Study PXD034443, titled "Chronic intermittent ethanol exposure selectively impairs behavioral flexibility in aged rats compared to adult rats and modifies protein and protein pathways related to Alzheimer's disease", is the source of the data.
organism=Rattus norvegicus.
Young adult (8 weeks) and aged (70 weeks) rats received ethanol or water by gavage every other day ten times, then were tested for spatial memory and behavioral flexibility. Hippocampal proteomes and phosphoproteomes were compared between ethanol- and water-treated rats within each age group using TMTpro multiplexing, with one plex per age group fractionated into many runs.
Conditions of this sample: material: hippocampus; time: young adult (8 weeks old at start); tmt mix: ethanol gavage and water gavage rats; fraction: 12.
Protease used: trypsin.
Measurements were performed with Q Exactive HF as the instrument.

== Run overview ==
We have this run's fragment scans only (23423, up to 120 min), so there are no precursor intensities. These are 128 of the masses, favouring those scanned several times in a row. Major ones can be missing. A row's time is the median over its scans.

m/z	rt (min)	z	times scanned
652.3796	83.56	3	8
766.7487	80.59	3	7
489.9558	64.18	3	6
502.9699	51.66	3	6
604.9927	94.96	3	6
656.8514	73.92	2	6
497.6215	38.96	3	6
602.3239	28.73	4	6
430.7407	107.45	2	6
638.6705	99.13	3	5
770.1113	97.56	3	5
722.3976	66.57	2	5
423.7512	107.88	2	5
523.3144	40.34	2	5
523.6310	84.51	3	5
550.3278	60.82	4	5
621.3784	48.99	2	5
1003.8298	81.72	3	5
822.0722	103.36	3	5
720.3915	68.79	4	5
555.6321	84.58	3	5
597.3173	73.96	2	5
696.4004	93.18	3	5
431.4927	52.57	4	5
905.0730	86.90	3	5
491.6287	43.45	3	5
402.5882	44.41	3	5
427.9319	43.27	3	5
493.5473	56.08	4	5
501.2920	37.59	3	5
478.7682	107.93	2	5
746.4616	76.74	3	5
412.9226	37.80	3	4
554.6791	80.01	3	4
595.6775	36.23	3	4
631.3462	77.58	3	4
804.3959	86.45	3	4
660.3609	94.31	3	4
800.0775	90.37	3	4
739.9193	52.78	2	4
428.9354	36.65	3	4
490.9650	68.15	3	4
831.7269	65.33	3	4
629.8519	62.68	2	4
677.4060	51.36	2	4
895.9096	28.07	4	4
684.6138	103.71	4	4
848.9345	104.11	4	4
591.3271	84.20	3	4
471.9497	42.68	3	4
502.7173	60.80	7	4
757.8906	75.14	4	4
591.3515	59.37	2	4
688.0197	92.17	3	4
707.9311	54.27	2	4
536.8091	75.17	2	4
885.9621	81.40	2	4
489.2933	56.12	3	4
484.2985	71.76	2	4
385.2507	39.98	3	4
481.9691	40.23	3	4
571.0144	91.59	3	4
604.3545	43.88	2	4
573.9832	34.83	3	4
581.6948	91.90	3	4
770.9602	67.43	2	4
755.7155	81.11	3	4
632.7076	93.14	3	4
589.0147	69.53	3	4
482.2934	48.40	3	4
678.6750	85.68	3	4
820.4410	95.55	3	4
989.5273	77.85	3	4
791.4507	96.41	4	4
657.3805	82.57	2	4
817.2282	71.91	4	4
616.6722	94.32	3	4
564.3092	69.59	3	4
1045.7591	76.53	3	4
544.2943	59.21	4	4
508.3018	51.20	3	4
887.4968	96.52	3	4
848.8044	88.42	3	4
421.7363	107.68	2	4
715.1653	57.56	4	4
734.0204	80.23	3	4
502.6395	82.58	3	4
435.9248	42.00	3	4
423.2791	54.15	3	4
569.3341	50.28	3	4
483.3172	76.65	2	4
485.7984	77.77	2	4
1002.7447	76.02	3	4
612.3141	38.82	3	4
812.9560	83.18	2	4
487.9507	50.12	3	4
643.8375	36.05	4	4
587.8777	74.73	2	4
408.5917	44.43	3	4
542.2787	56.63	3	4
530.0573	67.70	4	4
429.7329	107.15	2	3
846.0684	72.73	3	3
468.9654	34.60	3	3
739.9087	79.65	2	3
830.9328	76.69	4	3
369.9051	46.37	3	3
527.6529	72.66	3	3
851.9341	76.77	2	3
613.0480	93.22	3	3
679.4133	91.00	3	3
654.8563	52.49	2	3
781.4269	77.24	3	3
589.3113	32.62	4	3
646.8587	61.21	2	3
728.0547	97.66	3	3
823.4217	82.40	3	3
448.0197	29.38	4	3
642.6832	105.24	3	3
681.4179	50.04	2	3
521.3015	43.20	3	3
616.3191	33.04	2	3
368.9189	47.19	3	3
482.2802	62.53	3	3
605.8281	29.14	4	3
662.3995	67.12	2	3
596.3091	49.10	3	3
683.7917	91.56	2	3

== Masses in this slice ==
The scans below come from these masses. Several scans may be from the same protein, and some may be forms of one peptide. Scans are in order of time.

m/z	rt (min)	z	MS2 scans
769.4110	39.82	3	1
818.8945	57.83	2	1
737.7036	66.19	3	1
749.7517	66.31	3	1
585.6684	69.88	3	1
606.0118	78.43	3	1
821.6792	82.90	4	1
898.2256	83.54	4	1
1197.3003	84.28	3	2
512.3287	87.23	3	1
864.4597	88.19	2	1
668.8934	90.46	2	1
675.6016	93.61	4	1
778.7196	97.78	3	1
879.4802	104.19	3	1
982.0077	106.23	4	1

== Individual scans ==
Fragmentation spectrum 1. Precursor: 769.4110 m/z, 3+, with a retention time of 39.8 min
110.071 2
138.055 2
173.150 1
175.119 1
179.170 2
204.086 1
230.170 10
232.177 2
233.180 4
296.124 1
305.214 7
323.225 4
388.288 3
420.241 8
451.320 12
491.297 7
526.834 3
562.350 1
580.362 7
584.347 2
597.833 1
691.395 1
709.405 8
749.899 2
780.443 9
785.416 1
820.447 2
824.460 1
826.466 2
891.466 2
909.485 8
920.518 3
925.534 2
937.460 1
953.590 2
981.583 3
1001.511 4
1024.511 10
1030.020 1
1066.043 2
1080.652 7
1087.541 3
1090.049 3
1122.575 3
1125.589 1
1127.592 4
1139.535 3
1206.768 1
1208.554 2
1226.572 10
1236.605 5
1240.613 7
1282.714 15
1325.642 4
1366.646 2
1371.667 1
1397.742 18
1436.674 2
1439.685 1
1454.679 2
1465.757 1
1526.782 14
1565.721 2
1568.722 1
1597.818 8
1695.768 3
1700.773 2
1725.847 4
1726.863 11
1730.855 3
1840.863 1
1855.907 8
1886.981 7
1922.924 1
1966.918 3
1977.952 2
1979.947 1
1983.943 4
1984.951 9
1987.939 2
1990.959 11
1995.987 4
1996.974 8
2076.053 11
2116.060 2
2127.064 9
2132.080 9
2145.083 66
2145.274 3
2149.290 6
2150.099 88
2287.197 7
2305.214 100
Proposed sequence: [TMTpro]-DK[TMTpro]EVSDDEAEEK[TMTpro] [99%]
Labelled peaks:
intact tag 305.21
b1 420.24
y1 451.32
b3++ 491.30
y2-H2O 562.35
y2 580.36
b5++ 584.35
y3-H2O 691.40
y3 709.41
y4 780.44
y5-H2O 891.47
y5 909.49
a3 953.59
b3 981.58
y6 1024.51
b4 1080.65
y7 1139.54
y8-H2O 1208.55
y8 1226.57
b6 1282.71
y9 1325.64
b7 1397.74
y10-H2O 1436.67
y10 1454.68
b8 1526.78
b9 1597.82
b10 1726.86
b11 1855.91
y11 1886.98

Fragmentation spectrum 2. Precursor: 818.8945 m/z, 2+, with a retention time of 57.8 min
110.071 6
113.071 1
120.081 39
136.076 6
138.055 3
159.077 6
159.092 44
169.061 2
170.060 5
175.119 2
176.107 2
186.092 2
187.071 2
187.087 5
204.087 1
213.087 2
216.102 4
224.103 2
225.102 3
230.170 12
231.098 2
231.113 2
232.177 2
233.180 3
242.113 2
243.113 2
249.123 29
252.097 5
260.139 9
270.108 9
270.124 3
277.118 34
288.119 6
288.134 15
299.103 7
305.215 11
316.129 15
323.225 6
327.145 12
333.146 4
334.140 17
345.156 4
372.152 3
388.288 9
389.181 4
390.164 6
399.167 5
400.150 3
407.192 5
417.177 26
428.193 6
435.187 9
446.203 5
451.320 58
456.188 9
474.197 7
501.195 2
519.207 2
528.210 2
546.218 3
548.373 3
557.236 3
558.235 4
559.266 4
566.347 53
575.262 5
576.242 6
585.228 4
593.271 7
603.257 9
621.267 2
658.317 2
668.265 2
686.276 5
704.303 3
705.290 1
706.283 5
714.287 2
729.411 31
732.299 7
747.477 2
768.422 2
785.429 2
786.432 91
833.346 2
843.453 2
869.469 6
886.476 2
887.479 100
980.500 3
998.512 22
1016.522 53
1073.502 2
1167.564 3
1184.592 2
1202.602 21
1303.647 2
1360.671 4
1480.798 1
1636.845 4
Proposed sequence: FEGTWETGYDK[TMTpro] [99%]
Labelled peaks:
immonium F 120.08
immonium Y 136.08
GT internal 159.08
immonium W 159.09
EG-H2O internal 169.06
EG internal 187.07
ET-H2O internal 213.09
ET internal 231.10
a2 249.12
TW-CO internal 260.14
EGT-H2O internal 270.11
TW-H2O internal 270.12
b2 277.12
EGT internal 288.12
TW internal 288.13
intact tag 305.22
b3-H2O 316.13
GTW-H2O internal 327.15
b3 334.14
GTW internal 345.16
a4 407.19
b4-H2O 417.18
b4 435.19
y1 451.32
EGTW internal 474.20
y2 566.35
a5 593.27
b5-H2O 603.26
b5 621.27
y3 729.41
b6-H2O 732.30
y4-H2O 768.42
y4 786.43
b7-H2O 833.35
y5-H2O 869.47
y5 887.48
y6-H2O 998.51
y6 1016.52
y7-H2O 1184.59
y7 1202.60
y8 1303.65
y9 1360.67

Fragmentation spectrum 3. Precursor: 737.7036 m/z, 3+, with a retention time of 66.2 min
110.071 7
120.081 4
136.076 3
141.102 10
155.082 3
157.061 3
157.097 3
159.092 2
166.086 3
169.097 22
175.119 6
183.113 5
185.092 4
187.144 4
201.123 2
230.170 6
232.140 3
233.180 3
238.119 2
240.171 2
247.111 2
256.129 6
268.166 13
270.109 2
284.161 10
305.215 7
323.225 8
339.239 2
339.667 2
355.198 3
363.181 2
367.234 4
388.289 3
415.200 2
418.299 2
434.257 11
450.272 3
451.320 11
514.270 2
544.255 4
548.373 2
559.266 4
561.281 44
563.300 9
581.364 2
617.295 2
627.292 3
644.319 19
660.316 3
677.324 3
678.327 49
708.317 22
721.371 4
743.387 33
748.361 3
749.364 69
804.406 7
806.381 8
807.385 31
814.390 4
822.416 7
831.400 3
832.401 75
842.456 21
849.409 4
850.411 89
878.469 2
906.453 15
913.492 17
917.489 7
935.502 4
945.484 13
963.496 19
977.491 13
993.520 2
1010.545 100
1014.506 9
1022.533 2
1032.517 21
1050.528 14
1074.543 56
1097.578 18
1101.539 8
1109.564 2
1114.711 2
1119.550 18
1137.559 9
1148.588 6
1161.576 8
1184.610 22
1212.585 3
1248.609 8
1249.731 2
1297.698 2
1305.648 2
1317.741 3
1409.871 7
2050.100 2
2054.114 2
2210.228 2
Proposed sequence: [TMTpro]-EEDATLSSPAVVM[Oxidation]PTMGR [99%]
Labelled peaks:
PA-CO internal 141.10
SP-CO internal 157.10
PA internal 169.10
y1 175.12
LS-H2O internal 183.11
SP internal 185.09
LS internal 201.12
y2 232.14
SPA-H2O internal 238.12
VM[Oxidation] internal 247.11
SPA internal 256.13
PAV internal 268.17
intact tag 305.22
SPAV internal 355.20
y3 363.18
PAVV internal 367.23
b1 434.26
PAVVM[Oxidation] internal 514.27
y5-NH3 544.26
y5 561.28
b2 563.30
y6-CH4SO 644.32
b3-H2O 660.32
b3 678.33
y6 708.32
a4 721.37
y7-CH4SO 743.39
b4 749.36
y7 807.39
a5 822.42
b5-H2O 832.40
y8-CH4SO 842.46
b5 850.41
y8 906.45
y9-CH4SO 913.49
a6 935.50
b6-H2O 945.48
b6 963.50
y9 977.49
y10-CH4SO 1010.55
a7 1022.53
b7-H2O 1032.52
b7 1050.53
y10 1074.54
y11-CH4SO 1097.58
a8 1109.56
b8-H2O 1119.55
b8 1137.56
y11 1161.58
y12-CH4SO 1184.61
y12 1248.61
y13-CH4SO 1297.70
b10 1305.65

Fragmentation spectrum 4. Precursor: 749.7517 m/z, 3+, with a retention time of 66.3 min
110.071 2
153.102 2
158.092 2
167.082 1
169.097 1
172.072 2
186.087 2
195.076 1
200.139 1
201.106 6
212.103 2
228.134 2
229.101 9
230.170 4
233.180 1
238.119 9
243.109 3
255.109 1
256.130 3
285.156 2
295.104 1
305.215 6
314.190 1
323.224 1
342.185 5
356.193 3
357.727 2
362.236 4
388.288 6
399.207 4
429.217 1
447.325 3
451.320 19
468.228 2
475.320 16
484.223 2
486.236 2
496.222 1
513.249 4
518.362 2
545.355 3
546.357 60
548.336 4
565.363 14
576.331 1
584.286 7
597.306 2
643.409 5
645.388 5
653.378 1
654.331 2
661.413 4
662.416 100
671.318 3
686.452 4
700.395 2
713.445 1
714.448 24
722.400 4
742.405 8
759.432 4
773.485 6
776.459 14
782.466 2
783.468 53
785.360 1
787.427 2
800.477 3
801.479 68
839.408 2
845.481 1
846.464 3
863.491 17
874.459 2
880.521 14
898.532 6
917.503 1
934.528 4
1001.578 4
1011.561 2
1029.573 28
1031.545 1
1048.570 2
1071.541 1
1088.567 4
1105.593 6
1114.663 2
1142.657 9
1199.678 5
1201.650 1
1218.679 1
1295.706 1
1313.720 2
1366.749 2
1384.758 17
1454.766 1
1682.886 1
Proposed sequence: [TMTpro]-GIAPASPMLGNASNPNK[TMTpro] [99%]
Labelled peaks:
NA-CO internal 158.09
AP internal 169.10
GN internal 172.07
NA internal 186.09
PM-CO internal 201.11
NP internal 212.10
PM internal 229.10
PAS-H2O internal 238.12
GNA internal 243.11
PAS internal 256.13
LGN internal 285.16
intact tag 305.22
PML internal 342.19
LGNA internal 356.19
b1 362.24
PMLG internal 399.21
SPML internal 429.22
a2 447.33
y1 451.32
b2 475.32
PASPM internal 484.22
PMLGN internal 513.25
a3 518.36
b3 546.36
y2-NH3 548.34
y2 565.36
PMLGNA internal 584.29
PASPML internal 597.31
b4 643.41
y3-NH3 645.39
y3 662.42
a5 686.45
b5 714.45
y4-NH3 759.43
a6 773.49
y4 776.46
b6-H2O 783.47
b6 801.48
y5-H2O 845.48
y5-NH3 846.46
y5 863.49
b7-H2O 880.52
b7 898.53
y6-NH3 917.50
y6 934.53
a8 1001.58
b8-H2O 1011.56
b8 1029.57
y7-NH3 1031.55
y7 1048.57
y8-NH3 1088.57
y8 1105.59
a9 1114.66
b9 1142.66
b10 1199.68
y9-NH3 1201.65
y9 1218.68
b11-H2O 1295.71
b11 1313.72
b12-H2O 1366.75
b12 1384.76
b13-NH3 1454.77
b15 1682.89

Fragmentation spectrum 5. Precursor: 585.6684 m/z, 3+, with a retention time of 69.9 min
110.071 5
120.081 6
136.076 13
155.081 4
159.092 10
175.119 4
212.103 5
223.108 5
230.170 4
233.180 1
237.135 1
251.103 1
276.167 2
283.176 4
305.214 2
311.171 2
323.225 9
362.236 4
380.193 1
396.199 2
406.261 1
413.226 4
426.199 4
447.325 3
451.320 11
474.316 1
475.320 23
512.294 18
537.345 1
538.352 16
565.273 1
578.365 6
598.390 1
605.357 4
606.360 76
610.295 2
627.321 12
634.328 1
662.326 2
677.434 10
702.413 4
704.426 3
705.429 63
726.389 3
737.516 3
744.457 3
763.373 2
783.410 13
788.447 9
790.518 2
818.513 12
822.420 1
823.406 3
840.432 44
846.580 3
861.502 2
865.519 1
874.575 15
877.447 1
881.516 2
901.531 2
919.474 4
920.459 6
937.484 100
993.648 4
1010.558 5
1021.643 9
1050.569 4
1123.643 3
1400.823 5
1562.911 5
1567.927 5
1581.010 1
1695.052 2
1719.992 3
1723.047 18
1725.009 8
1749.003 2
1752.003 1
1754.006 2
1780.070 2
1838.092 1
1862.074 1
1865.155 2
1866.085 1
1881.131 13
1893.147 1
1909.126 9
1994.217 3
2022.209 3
Proposed sequence: [TMTpro]-GLMVLPGGVDVHTR [99%]
Labelled peaks:
immonium H 110.07
PG internal 155.08
y1 175.12
PGG internal 212.10
VH internal 237.14
y2 276.17
intact tag 305.21
PGGV internal 311.17
b1 362.24
y3-NH3 396.20
y3 413.23
PGGVD internal 426.20
a2 447.33
b2 475.32
y4 512.29
a3 578.37
b3 606.36
y5-NH3 610.30
y5 627.32
a4 677.43
b4 705.43
y6 726.39
y7 783.41
a5 790.52
b5 818.51
y8-H2O 822.42
y8-NH3 823.41
y8 840.43
y9-H2O 919.47
y9-NH3 920.46
y9 937.48
y10 1050.57

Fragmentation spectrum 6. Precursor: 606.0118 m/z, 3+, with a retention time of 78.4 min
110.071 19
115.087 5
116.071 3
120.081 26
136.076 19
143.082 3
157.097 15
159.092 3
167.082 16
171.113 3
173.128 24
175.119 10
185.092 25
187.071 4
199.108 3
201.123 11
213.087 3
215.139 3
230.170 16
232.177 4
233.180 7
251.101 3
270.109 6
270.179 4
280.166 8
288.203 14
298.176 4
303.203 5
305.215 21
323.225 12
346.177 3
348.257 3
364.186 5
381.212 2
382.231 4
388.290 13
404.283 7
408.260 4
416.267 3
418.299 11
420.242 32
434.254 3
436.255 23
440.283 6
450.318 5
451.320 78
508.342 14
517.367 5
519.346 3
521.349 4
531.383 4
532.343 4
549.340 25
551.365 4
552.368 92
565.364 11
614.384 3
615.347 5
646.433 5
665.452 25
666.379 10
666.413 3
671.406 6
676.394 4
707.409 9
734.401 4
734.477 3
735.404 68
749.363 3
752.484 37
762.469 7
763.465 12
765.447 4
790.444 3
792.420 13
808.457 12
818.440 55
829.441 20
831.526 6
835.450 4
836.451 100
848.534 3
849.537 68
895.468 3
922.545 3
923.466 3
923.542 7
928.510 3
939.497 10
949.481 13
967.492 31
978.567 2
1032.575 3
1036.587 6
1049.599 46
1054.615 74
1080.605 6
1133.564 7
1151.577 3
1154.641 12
Proposed sequence: [TMTpro]-MLGETMPSITK[TMTpro] [99%]
Labelled peaks:
PS-CO internal 157.10
PS-H2O internal 167.08
LG internal 171.11
SI-CO internal 173.13
PS internal 185.09
GE internal 187.07
SI internal 201.12
IT internal 215.14
PSI-H2O internal 280.17
PSI internal 298.18
intact tag 305.22
a1 408.26
y5-H2O++ 416.27
b1 436.26
y1 451.32
a2 521.35
b2 549.34
y2 552.37
y3 665.45
a4 707.41
y4-H2O 734.48
b4 735.40
y4 752.48
a5 808.46
b5-H2O 818.44
y5-H2O 831.53
b5 836.45
y5 849.54
a6 939.50
b6-H2O 949.48
b6 967.49
b8-H2O 1133.56
b8 1151.58

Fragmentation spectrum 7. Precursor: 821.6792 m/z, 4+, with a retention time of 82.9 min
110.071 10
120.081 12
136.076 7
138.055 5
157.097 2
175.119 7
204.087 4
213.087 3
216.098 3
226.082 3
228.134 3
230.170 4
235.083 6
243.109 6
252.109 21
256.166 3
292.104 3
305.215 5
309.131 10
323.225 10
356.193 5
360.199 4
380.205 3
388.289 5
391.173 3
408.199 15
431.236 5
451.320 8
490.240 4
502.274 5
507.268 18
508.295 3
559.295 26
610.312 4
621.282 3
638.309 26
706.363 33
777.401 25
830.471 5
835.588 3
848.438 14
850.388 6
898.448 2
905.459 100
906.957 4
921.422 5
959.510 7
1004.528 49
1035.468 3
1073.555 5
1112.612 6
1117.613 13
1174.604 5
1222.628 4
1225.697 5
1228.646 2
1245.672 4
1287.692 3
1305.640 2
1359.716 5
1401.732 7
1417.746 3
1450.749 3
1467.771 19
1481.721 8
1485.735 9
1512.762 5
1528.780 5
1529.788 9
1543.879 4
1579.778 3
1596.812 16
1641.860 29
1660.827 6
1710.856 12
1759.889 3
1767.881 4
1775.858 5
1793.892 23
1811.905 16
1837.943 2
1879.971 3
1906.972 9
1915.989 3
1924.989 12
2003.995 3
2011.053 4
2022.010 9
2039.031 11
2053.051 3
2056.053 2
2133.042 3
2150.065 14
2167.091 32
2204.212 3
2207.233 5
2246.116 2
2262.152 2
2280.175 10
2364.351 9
Proposed sequence: NHGVVMPDANK[TMTpro]ENTLNQLVGAAFGAAGQR [99%]
Labelled peaks:
immonium H 110.07
immonium F 120.08
GV internal 157.10
y1 175.12
PD internal 213.09
NT internal 216.10
LN internal 228.13
b2-NH3 235.08
NQ internal 243.11
b2 252.11
GVV internal 256.17
b3-NH3 292.10
intact tag 305.22
b3 309.13
LNQ internal 356.19
y3 360.20
a4 380.21
b4-NH3 391.17
b4 408.20
y4 431.24
b5-NH3 490.24
y5 502.27
b5 507.27
y6 559.30
a6 610.31
b6-NH3 621.28
b6 638.31
y7 706.36
y8 777.40
PDANK[TMTpro] internal 830.47
y9 848.44
b8 850.39
y10 905.46
b9 921.42
y25+++ 959.51
y11 1004.53
b10 1035.47
y12 1117.61
y13-NH3 1228.65
y13 1245.67
y14 1359.72
b11-NH3 1450.75
b11 1467.77
b12-NH3 1579.78
b12 1596.81
b13 1710.86
b14-H2O 1793.89
b14 1811.91
b15-H2O 1906.97
b15 1924.99
b16-NH3 2022.01
b16 2039.03
b17-NH3 2150.07
b17 2167.09
b18-H2O 2262.15
b18 2280.18

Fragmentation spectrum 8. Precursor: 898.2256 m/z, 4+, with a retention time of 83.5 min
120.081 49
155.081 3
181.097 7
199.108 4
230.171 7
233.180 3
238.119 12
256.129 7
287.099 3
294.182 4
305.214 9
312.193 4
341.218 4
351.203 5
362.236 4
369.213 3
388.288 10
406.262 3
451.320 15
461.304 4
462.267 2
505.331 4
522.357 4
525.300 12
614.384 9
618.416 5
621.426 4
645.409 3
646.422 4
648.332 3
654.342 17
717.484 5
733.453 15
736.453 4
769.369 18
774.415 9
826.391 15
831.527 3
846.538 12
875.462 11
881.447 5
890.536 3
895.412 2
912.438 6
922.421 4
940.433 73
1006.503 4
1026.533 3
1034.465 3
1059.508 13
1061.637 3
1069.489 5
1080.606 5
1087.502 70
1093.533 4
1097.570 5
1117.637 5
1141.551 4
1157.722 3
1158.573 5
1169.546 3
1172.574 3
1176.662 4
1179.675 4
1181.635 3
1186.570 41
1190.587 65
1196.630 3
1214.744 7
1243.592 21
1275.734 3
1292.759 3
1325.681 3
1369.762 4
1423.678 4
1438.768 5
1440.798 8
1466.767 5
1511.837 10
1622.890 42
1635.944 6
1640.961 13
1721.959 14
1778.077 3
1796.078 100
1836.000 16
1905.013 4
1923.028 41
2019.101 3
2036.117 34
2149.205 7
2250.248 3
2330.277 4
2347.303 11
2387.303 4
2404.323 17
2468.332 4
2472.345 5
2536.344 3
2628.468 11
Proposed sequence: [TMTpro]-GYEN[Deamidated]GNFVGPTIISNVK[TMTpro]PSMTC[Carbamidomethyl]YK[TMTpro] [99%]
Labelled peaks:
immonium F 120.08
GP internal 155.08
PT-H2O internal 181.10
PT internal 199.11
GPT-H2O internal 238.12
GPT internal 256.13
N[Deamidated]GN internal 287.10
PTI-H2O internal 294.18
intact tag 305.21
PTI internal 312.19
b1 362.24
GPTI internal 369.21
y1 451.32
b2 525.30
y2 614.38
NVK[TMTpro] internal 646.42
b3 654.34
SNVK[TMTpro] internal 733.45
b4 769.37
y3 774.42
b5 826.39
y4 875.46
a6 912.44
b6-H2O 922.42
b6 940.43
y5 1006.50
a7 1059.51
b7-H2O 1069.49
b7 1087.50
y6 1093.53
a8 1158.57
b8-NH3 1169.55
y7-H2O 1172.57
b8 1186.57
y7 1190.59
b9 1243.59
b11-H2O 1423.68
y8 1622.89
y9 1721.96
y10 1836.00
y11-H2O 1905.01
y11 1923.03
y12-NH3 2019.10
y12 2036.12
y13 2149.21
y14 2250.25
y15-NH3 2330.28
y15 2347.30
y16-NH3 2387.30
y16 2404.32

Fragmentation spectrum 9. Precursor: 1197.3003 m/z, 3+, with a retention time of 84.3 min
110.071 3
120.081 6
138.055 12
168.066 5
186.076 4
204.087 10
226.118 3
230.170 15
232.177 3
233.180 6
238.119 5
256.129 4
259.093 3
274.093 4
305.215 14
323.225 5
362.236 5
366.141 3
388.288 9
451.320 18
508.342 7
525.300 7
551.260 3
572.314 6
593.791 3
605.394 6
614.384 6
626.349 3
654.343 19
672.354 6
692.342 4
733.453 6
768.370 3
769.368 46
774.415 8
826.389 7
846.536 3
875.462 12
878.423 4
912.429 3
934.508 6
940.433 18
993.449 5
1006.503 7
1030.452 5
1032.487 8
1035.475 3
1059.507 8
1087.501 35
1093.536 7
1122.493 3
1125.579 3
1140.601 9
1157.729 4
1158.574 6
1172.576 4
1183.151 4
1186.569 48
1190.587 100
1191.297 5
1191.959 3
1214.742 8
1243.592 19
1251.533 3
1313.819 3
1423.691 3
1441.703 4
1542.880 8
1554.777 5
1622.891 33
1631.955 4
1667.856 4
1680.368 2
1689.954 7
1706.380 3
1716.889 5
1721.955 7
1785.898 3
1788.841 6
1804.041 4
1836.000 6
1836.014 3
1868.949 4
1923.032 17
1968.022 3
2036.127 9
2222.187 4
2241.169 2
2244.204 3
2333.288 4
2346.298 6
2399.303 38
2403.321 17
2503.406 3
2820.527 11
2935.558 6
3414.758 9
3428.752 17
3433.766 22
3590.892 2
Same neutral mass as scan 8, in a different charge state. The peaks in common include that scan's y5, y6, y7, y8, y9, y10, y11 and y12.
Proposed sequence: [TMTpro]-GYEN[Deamidated]GNFVGPTIISNVK[TMTpro]PSMTC[Carbamidomethyl]YK[TMTpro] [99%]
Labelled peaks:
immonium F 120.08
GPT-H2O internal 238.12
GPT internal 256.13
intact tag 305.22
b1 362.24
y1 451.32
b2 525.30
y2 614.38
a3 626.35
b3 654.34
SNVK[TMTpro] internal 733.45
b4 769.37
y3 774.42
b5 826.39
y4 875.46
b6 940.43
y5 1006.50
a7 1059.51
b7 1087.50
y6 1093.54
a8 1158.57
y7-H2O 1172.58
b8 1186.57
y7 1190.59
p-H2O+++ 1191.30
b9 1243.59
b11-H2O 1423.69
b11 1441.70
b12 1554.78
y8 1622.89
b13 1667.86
y9 1721.96
y10 1836.00
b15 1868.95
y11 1923.03
b16 1968.02
y12 2036.13
y17 2503.41

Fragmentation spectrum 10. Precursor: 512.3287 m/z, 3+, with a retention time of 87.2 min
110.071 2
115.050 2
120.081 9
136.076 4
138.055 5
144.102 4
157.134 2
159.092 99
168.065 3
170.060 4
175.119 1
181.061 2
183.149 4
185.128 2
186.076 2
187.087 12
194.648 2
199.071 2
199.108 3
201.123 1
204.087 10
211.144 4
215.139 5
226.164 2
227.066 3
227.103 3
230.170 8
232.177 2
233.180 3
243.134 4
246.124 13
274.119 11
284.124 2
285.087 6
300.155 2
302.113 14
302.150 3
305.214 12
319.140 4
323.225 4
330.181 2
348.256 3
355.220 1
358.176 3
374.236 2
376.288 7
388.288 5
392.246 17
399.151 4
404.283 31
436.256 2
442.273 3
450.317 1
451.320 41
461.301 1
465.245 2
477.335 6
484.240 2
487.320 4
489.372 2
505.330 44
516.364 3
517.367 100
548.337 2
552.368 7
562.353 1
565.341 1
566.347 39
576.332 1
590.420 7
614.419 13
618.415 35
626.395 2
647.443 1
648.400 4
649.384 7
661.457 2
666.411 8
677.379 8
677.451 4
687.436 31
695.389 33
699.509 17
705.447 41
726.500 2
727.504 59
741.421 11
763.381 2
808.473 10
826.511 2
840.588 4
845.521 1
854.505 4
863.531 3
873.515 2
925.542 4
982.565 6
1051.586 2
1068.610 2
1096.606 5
Proposed sequence: [TMTpro]-VLPLLEDK[TMTpro] [99%]
Labelled peaks:
y1++ 226.16
intact tag 305.21
a1 376.29
b1 404.28
y1 451.32
a2 489.37
b2 517.37
y2-H2O 548.34
y2 566.35
b3 614.42
y3-H2O 677.38
y3 695.39
a4 699.51
b4 727.50
y4 808.47
b5 840.59

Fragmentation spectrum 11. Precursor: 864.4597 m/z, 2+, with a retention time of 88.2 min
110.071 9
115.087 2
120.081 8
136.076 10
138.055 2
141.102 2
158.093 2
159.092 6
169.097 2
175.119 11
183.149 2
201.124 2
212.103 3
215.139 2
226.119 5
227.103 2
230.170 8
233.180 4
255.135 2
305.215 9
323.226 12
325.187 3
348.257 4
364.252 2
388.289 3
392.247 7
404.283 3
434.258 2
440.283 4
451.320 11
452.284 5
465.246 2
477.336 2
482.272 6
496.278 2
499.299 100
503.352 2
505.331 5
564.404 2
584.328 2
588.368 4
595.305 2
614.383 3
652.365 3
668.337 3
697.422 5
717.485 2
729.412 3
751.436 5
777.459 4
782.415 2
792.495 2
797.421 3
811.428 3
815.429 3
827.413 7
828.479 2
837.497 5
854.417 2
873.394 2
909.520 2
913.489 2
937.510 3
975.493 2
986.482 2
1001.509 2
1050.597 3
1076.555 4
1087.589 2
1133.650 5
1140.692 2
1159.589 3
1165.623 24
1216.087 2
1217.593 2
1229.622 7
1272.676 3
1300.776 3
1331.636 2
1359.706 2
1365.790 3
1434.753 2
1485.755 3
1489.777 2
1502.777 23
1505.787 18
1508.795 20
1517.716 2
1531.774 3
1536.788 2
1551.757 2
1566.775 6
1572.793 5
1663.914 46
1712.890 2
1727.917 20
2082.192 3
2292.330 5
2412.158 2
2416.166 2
Proposed sequence: [TMTpro]-SLM[Oxidation]YWLDPNLR [99%]
Labelled peaks:
immonium Y 136.08
y1-NH3 158.09
immonium W 159.09
y1 175.12
intact tag 305.22
PNL internal 325.19
a1 364.25
b1 392.25
a2 477.34
y4-NH3 482.27
y4 499.30
b2 505.33
b3-CH4SO 588.37
b3 652.37
b4-CH4SO 751.44
b4-H2O 797.42
b4 815.43
y7 913.49
b5-CH4SO 937.51
b5 1001.51
b6-CH4SO 1050.60
y8 1076.56
y9-CH4SO 1159.59
b7-CH4SO 1165.62
b7 1229.62
y10-CH4SO 1272.68
p 1727.92

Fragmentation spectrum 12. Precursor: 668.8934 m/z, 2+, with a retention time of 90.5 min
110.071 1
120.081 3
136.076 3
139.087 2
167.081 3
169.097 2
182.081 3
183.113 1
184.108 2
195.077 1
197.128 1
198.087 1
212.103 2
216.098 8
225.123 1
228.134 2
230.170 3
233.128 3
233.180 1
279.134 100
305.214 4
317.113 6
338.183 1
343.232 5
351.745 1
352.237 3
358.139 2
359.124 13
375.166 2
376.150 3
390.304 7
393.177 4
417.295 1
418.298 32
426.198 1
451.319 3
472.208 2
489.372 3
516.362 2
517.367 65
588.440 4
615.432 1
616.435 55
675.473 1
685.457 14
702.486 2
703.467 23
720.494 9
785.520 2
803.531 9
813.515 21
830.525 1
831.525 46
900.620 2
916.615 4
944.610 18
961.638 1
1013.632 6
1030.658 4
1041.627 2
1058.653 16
Proposed sequence: [TMTpro]-LVVSQLNPY [99%]
Labelled peaks:
immonium Y 136.08
y1 182.08
NP-CO internal 184.11
SQ-H2O internal 198.09
NP internal 212.10
SQ internal 216.10
LN internal 228.13
y2 279.13
intact tag 305.21
y3-H2O 375.17
y3-NH3 376.15
a1 390.30
y3 393.18
b1 418.30
a2 489.37
b2 517.37
a3 588.44
b3 616.44
a4 675.47
b4-H2O 685.46
b4 703.47
a5 803.53
b5-H2O 813.52
b5 831.53
a6 916.62
b6 944.61
a7 1030.66
b7-NH3 1041.63
b7 1058.65

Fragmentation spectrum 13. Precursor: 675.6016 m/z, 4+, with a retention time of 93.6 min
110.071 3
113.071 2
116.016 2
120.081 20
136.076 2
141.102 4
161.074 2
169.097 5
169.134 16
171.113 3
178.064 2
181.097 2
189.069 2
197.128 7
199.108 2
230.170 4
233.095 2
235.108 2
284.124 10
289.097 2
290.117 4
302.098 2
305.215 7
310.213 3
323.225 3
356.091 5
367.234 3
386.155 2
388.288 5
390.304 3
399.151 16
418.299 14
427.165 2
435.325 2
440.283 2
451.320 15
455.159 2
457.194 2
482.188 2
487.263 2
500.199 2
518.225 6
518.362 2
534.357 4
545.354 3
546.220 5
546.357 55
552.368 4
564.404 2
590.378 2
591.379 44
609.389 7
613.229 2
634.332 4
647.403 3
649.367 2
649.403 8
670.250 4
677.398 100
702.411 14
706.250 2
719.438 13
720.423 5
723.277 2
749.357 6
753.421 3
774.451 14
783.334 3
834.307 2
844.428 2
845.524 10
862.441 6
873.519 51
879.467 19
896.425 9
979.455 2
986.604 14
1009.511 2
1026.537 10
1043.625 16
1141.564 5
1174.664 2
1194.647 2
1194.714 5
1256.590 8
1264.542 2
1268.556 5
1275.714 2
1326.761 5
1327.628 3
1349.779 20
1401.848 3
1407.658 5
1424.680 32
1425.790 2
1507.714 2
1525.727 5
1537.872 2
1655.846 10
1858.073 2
Proposed sequence: none found

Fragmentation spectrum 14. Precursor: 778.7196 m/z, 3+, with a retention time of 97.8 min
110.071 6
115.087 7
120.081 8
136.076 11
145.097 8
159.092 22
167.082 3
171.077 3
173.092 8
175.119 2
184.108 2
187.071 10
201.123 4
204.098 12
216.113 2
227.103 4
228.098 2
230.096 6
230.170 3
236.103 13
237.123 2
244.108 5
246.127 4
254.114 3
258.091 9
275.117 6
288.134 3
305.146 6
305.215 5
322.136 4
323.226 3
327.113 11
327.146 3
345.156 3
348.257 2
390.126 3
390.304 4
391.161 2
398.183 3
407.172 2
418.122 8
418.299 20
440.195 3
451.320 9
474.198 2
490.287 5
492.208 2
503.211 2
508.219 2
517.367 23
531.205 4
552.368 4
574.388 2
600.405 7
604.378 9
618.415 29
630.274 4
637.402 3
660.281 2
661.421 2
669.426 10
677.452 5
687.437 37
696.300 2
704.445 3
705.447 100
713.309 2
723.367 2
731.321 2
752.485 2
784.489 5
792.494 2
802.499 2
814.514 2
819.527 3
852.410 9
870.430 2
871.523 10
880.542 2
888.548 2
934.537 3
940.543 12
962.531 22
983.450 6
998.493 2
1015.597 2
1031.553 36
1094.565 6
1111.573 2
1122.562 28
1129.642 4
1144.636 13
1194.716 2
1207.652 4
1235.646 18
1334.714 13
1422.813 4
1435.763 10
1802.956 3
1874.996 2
Proposed sequence: [TMTpro]-LVTSPC[Carbamidomethyl]C[Carbamidomethyl]IVTSTYGWTAN [99%]
Labelled peaks:
immonium Y 136.08
TA-CO internal 145.10
immonium W 159.09
TA internal 173.09
y2-NH3 187.07
VT internal 201.12
y2 204.10
GW-CO internal 216.11
PC[Carbamidomethyl]-CO internal 230.10
GW internal 244.11
PC[Carbamidomethyl] internal 258.09
WT internal 288.13
y3 305.15
intact tag 305.22
GWT-H2O internal 327.15
GWT internal 345.16
a1 390.30
YGW internal 407.17
PC[Carbamidomethyl]C[Carbamidomethyl] internal 418.12
b1 418.30
y4-NH3 474.20
TYGW internal 508.22
b2 517.37
PC[Carbamidomethyl]C[Carbamidomethyl]I internal 531.21
b3-H2O 600.41
b3 618.42
PC[Carbamidomethyl]C[Carbamidomethyl]IV internal 630.27
a4 677.45
b4-H2O 687.44
b4 705.45
PC[Carbamidomethyl]C[Carbamidomethyl]IVT internal 731.32
b5-H2O 784.49
b5 802.50
a6 934.54
b6 962.53
a7 1094.57
b7 1122.56
a8 1207.65
b8 1235.65
b9 1334.71
b10 1435.76

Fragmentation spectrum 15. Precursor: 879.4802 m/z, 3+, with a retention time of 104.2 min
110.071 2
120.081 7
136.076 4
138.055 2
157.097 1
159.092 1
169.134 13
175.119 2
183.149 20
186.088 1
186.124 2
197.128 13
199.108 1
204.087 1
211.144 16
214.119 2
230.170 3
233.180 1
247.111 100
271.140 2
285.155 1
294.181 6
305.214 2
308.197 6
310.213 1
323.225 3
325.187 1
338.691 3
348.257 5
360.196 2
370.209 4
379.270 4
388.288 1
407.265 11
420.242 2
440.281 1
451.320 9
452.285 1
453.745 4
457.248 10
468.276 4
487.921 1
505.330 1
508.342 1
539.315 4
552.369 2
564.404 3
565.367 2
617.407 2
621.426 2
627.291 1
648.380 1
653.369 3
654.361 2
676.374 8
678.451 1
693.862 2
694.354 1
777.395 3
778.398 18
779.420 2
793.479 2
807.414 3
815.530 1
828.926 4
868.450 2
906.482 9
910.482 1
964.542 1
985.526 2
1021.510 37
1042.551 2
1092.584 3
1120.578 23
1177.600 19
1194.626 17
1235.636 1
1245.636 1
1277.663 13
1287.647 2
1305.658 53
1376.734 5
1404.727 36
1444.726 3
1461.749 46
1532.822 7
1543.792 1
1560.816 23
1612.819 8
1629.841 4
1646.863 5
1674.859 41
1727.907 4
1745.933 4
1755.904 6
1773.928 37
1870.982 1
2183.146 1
Proposed sequence: [TMTpro]-YAHMVDVGQVGVNVPIPVPLPM [99%]
Labelled peaks:
immonium H 110.07
immonium Y 136.08
VG internal 157.10
VP-CO internal 169.13
PI-CO internal 183.15
GQ internal 186.09
VN-CO internal 186.12
VP internal 197.13
PI internal 211.14
VN internal 214.12
y2 247.11
GVN internal 271.14
VGQ internal 285.16
PVP internal 294.18
intact tag 305.21
PIP internal 308.20
VPI internal 310.21
b3++ 338.69
y3 360.20
VGVN internal 370.21
VPIP internal 407.27
a1 440.28
b5++ 453.75
y4 457.25
b1 468.28
b2 539.32
PIPVPL internal 617.41
a3 648.38
y6 653.37
y19+++ 654.36
b3 676.37
b10-H2O++ 693.86
b10-NH3++ 694.35
a4 779.42
b4 807.41
b13-H2O++ 828.93
b5 906.48
b6 1021.51
a7 1092.58
b7 1120.58
b8 1177.60
a9 1277.66
b9-H2O 1287.65
b9 1305.66
a10 1376.73
b10 1404.73
b11-NH3 1444.73
b11 1461.75
a12 1532.82
b12-NH3 1543.79
b12 1560.82
a13 1646.86
b13 1674.86
a14 1745.93
b14-H2O 1755.90
b14 1773.93
b15 1870.98

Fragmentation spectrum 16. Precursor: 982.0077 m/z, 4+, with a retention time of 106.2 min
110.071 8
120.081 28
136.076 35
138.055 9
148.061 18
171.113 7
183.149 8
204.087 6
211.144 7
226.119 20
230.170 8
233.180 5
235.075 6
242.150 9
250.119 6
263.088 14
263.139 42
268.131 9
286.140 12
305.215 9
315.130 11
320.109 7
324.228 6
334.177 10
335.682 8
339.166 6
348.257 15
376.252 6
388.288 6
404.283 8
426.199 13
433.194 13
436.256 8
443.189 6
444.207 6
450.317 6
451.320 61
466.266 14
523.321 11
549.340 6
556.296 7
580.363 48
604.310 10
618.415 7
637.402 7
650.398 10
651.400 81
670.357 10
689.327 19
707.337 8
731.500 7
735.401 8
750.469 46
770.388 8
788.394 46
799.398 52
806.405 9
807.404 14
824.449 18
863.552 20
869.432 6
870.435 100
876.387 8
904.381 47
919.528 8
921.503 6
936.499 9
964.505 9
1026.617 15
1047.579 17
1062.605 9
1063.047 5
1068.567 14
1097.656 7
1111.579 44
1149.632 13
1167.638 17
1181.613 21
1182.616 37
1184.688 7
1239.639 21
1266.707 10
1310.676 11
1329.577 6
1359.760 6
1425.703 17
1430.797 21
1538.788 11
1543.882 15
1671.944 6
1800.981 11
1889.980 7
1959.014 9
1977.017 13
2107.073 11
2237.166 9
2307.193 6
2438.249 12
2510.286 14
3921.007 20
Proposed sequence: [TMTpro]-AFM[Oxidation]EALQAGADISM[Oxidation]IGQFGVGFYSAYLVAEK[TMTpro] [99%]
Labelled peaks:
immonium F 120.08
immonium Y 136.08
IG internal 171.11
SM[Oxidation] internal 235.08
LQ internal 242.15
intact tag 305.22
AGAD internal 315.13
a1 348.26
b1 376.25
y1 451.32
b2 523.32
y2 580.36
y3 651.40
b3 670.36
b4-CH4SO 735.40
y4 750.47
b4 799.40
y5 863.55
b5 870.44
b6-CH4SO 919.53
y6 1026.62
b7-CH4SO 1047.58
y17-NH3++ 1068.57
y7 1097.66
b7 1111.58
b8 1182.62
y8 1184.69
b9 1239.64
b10 1310.68
b11 1425.70
b12 1538.79

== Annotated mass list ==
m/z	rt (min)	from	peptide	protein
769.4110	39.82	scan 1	[TMTpro]-DK[TMTpro]EVSDDEAEEK[TMTpro]	Hsp90aa1
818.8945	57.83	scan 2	FEGTWETGYDK[TMTpro]	Adgrl1
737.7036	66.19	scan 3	[TMTpro]-EEDATLSSPAVVM[Oxidation]PTMGR	Aldh6a1
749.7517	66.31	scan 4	[TMTpro]-GIAPASPMLGNASNPNK[TMTpro]	Mark3
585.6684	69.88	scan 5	[TMTpro]-GLMVLPGGVDVHTR	Dpysl4
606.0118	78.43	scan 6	[TMTpro]-MLGETMPSITK[TMTpro]	Aldh6a1
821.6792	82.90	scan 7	NHGVVMPDANK[TMTpro]ENTLNQLVGAAFGAAGQR	Aldh6a1
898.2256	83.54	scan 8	[TMTpro]-GYEN[Deamidated]GNFVGPTIISNVK[TMTpro]PSMTC[Carbamidomethyl]YK[TMTpro]	Aldh6a1
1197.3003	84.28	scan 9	[TMTpro]-GYEN[Deamidated]GNFVGPTIISNVK[TMTpro]PSMTC[Carbamidomethyl]YK[TMTpro]	Aldh6a1
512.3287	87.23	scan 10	[TMTpro]-VLPLLEDK[TMTpro]	Twf1
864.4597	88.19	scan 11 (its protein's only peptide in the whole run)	[TMTpro]-SLM[Oxidation]YWLDPNLR	Ptdss1 (rests on one peptide)
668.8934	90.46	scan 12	[TMTpro]-LVVSQLNPY	Adgrl1
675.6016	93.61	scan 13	unknown	-
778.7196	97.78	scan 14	[TMTpro]-LVTSPC[Carbamidomethyl]C[Carbamidomethyl]IVTSTYGWTAN	Hsp90aa1
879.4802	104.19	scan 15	[TMTpro]-YAHMVDVGQVGVNVPIPVPLPM	Aldh6a1
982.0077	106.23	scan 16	[TMTpro]-AFM[Oxidation]EALQAGADISM[Oxidation]IGQFGVGFYSAYLVAEK[TMTpro]	Hsp90aa1 (or a close relative)

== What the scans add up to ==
- Scans 1, 14 and 16: 3 peptides of Heat shock protein HSP 90-alpha (Hsp90aa1, P82995). These scans cover residues 117-147, 227-238 and 593-610 of its 733 residues. 1 of the peptides could also come from a close relative.
- Scans 2 and 12: 2 peptides of Adhesion G protein-coupled receptor L1 (Adgrl1, O88917). These scans cover residues 290-298 and 302-312 of its 1515 residues.
- Scans 3, 6, 7, 8, 9 and 15: 5 peptides of Methylmalonate-semialdehyde/malonate-semialdehyde dehydrogenase [acylating], mitochondrial (Aldh6a1, Q02253). These scans cover residues 155-165, 288-316, 392-415, 460-481 and 518-535 of its 535 residues.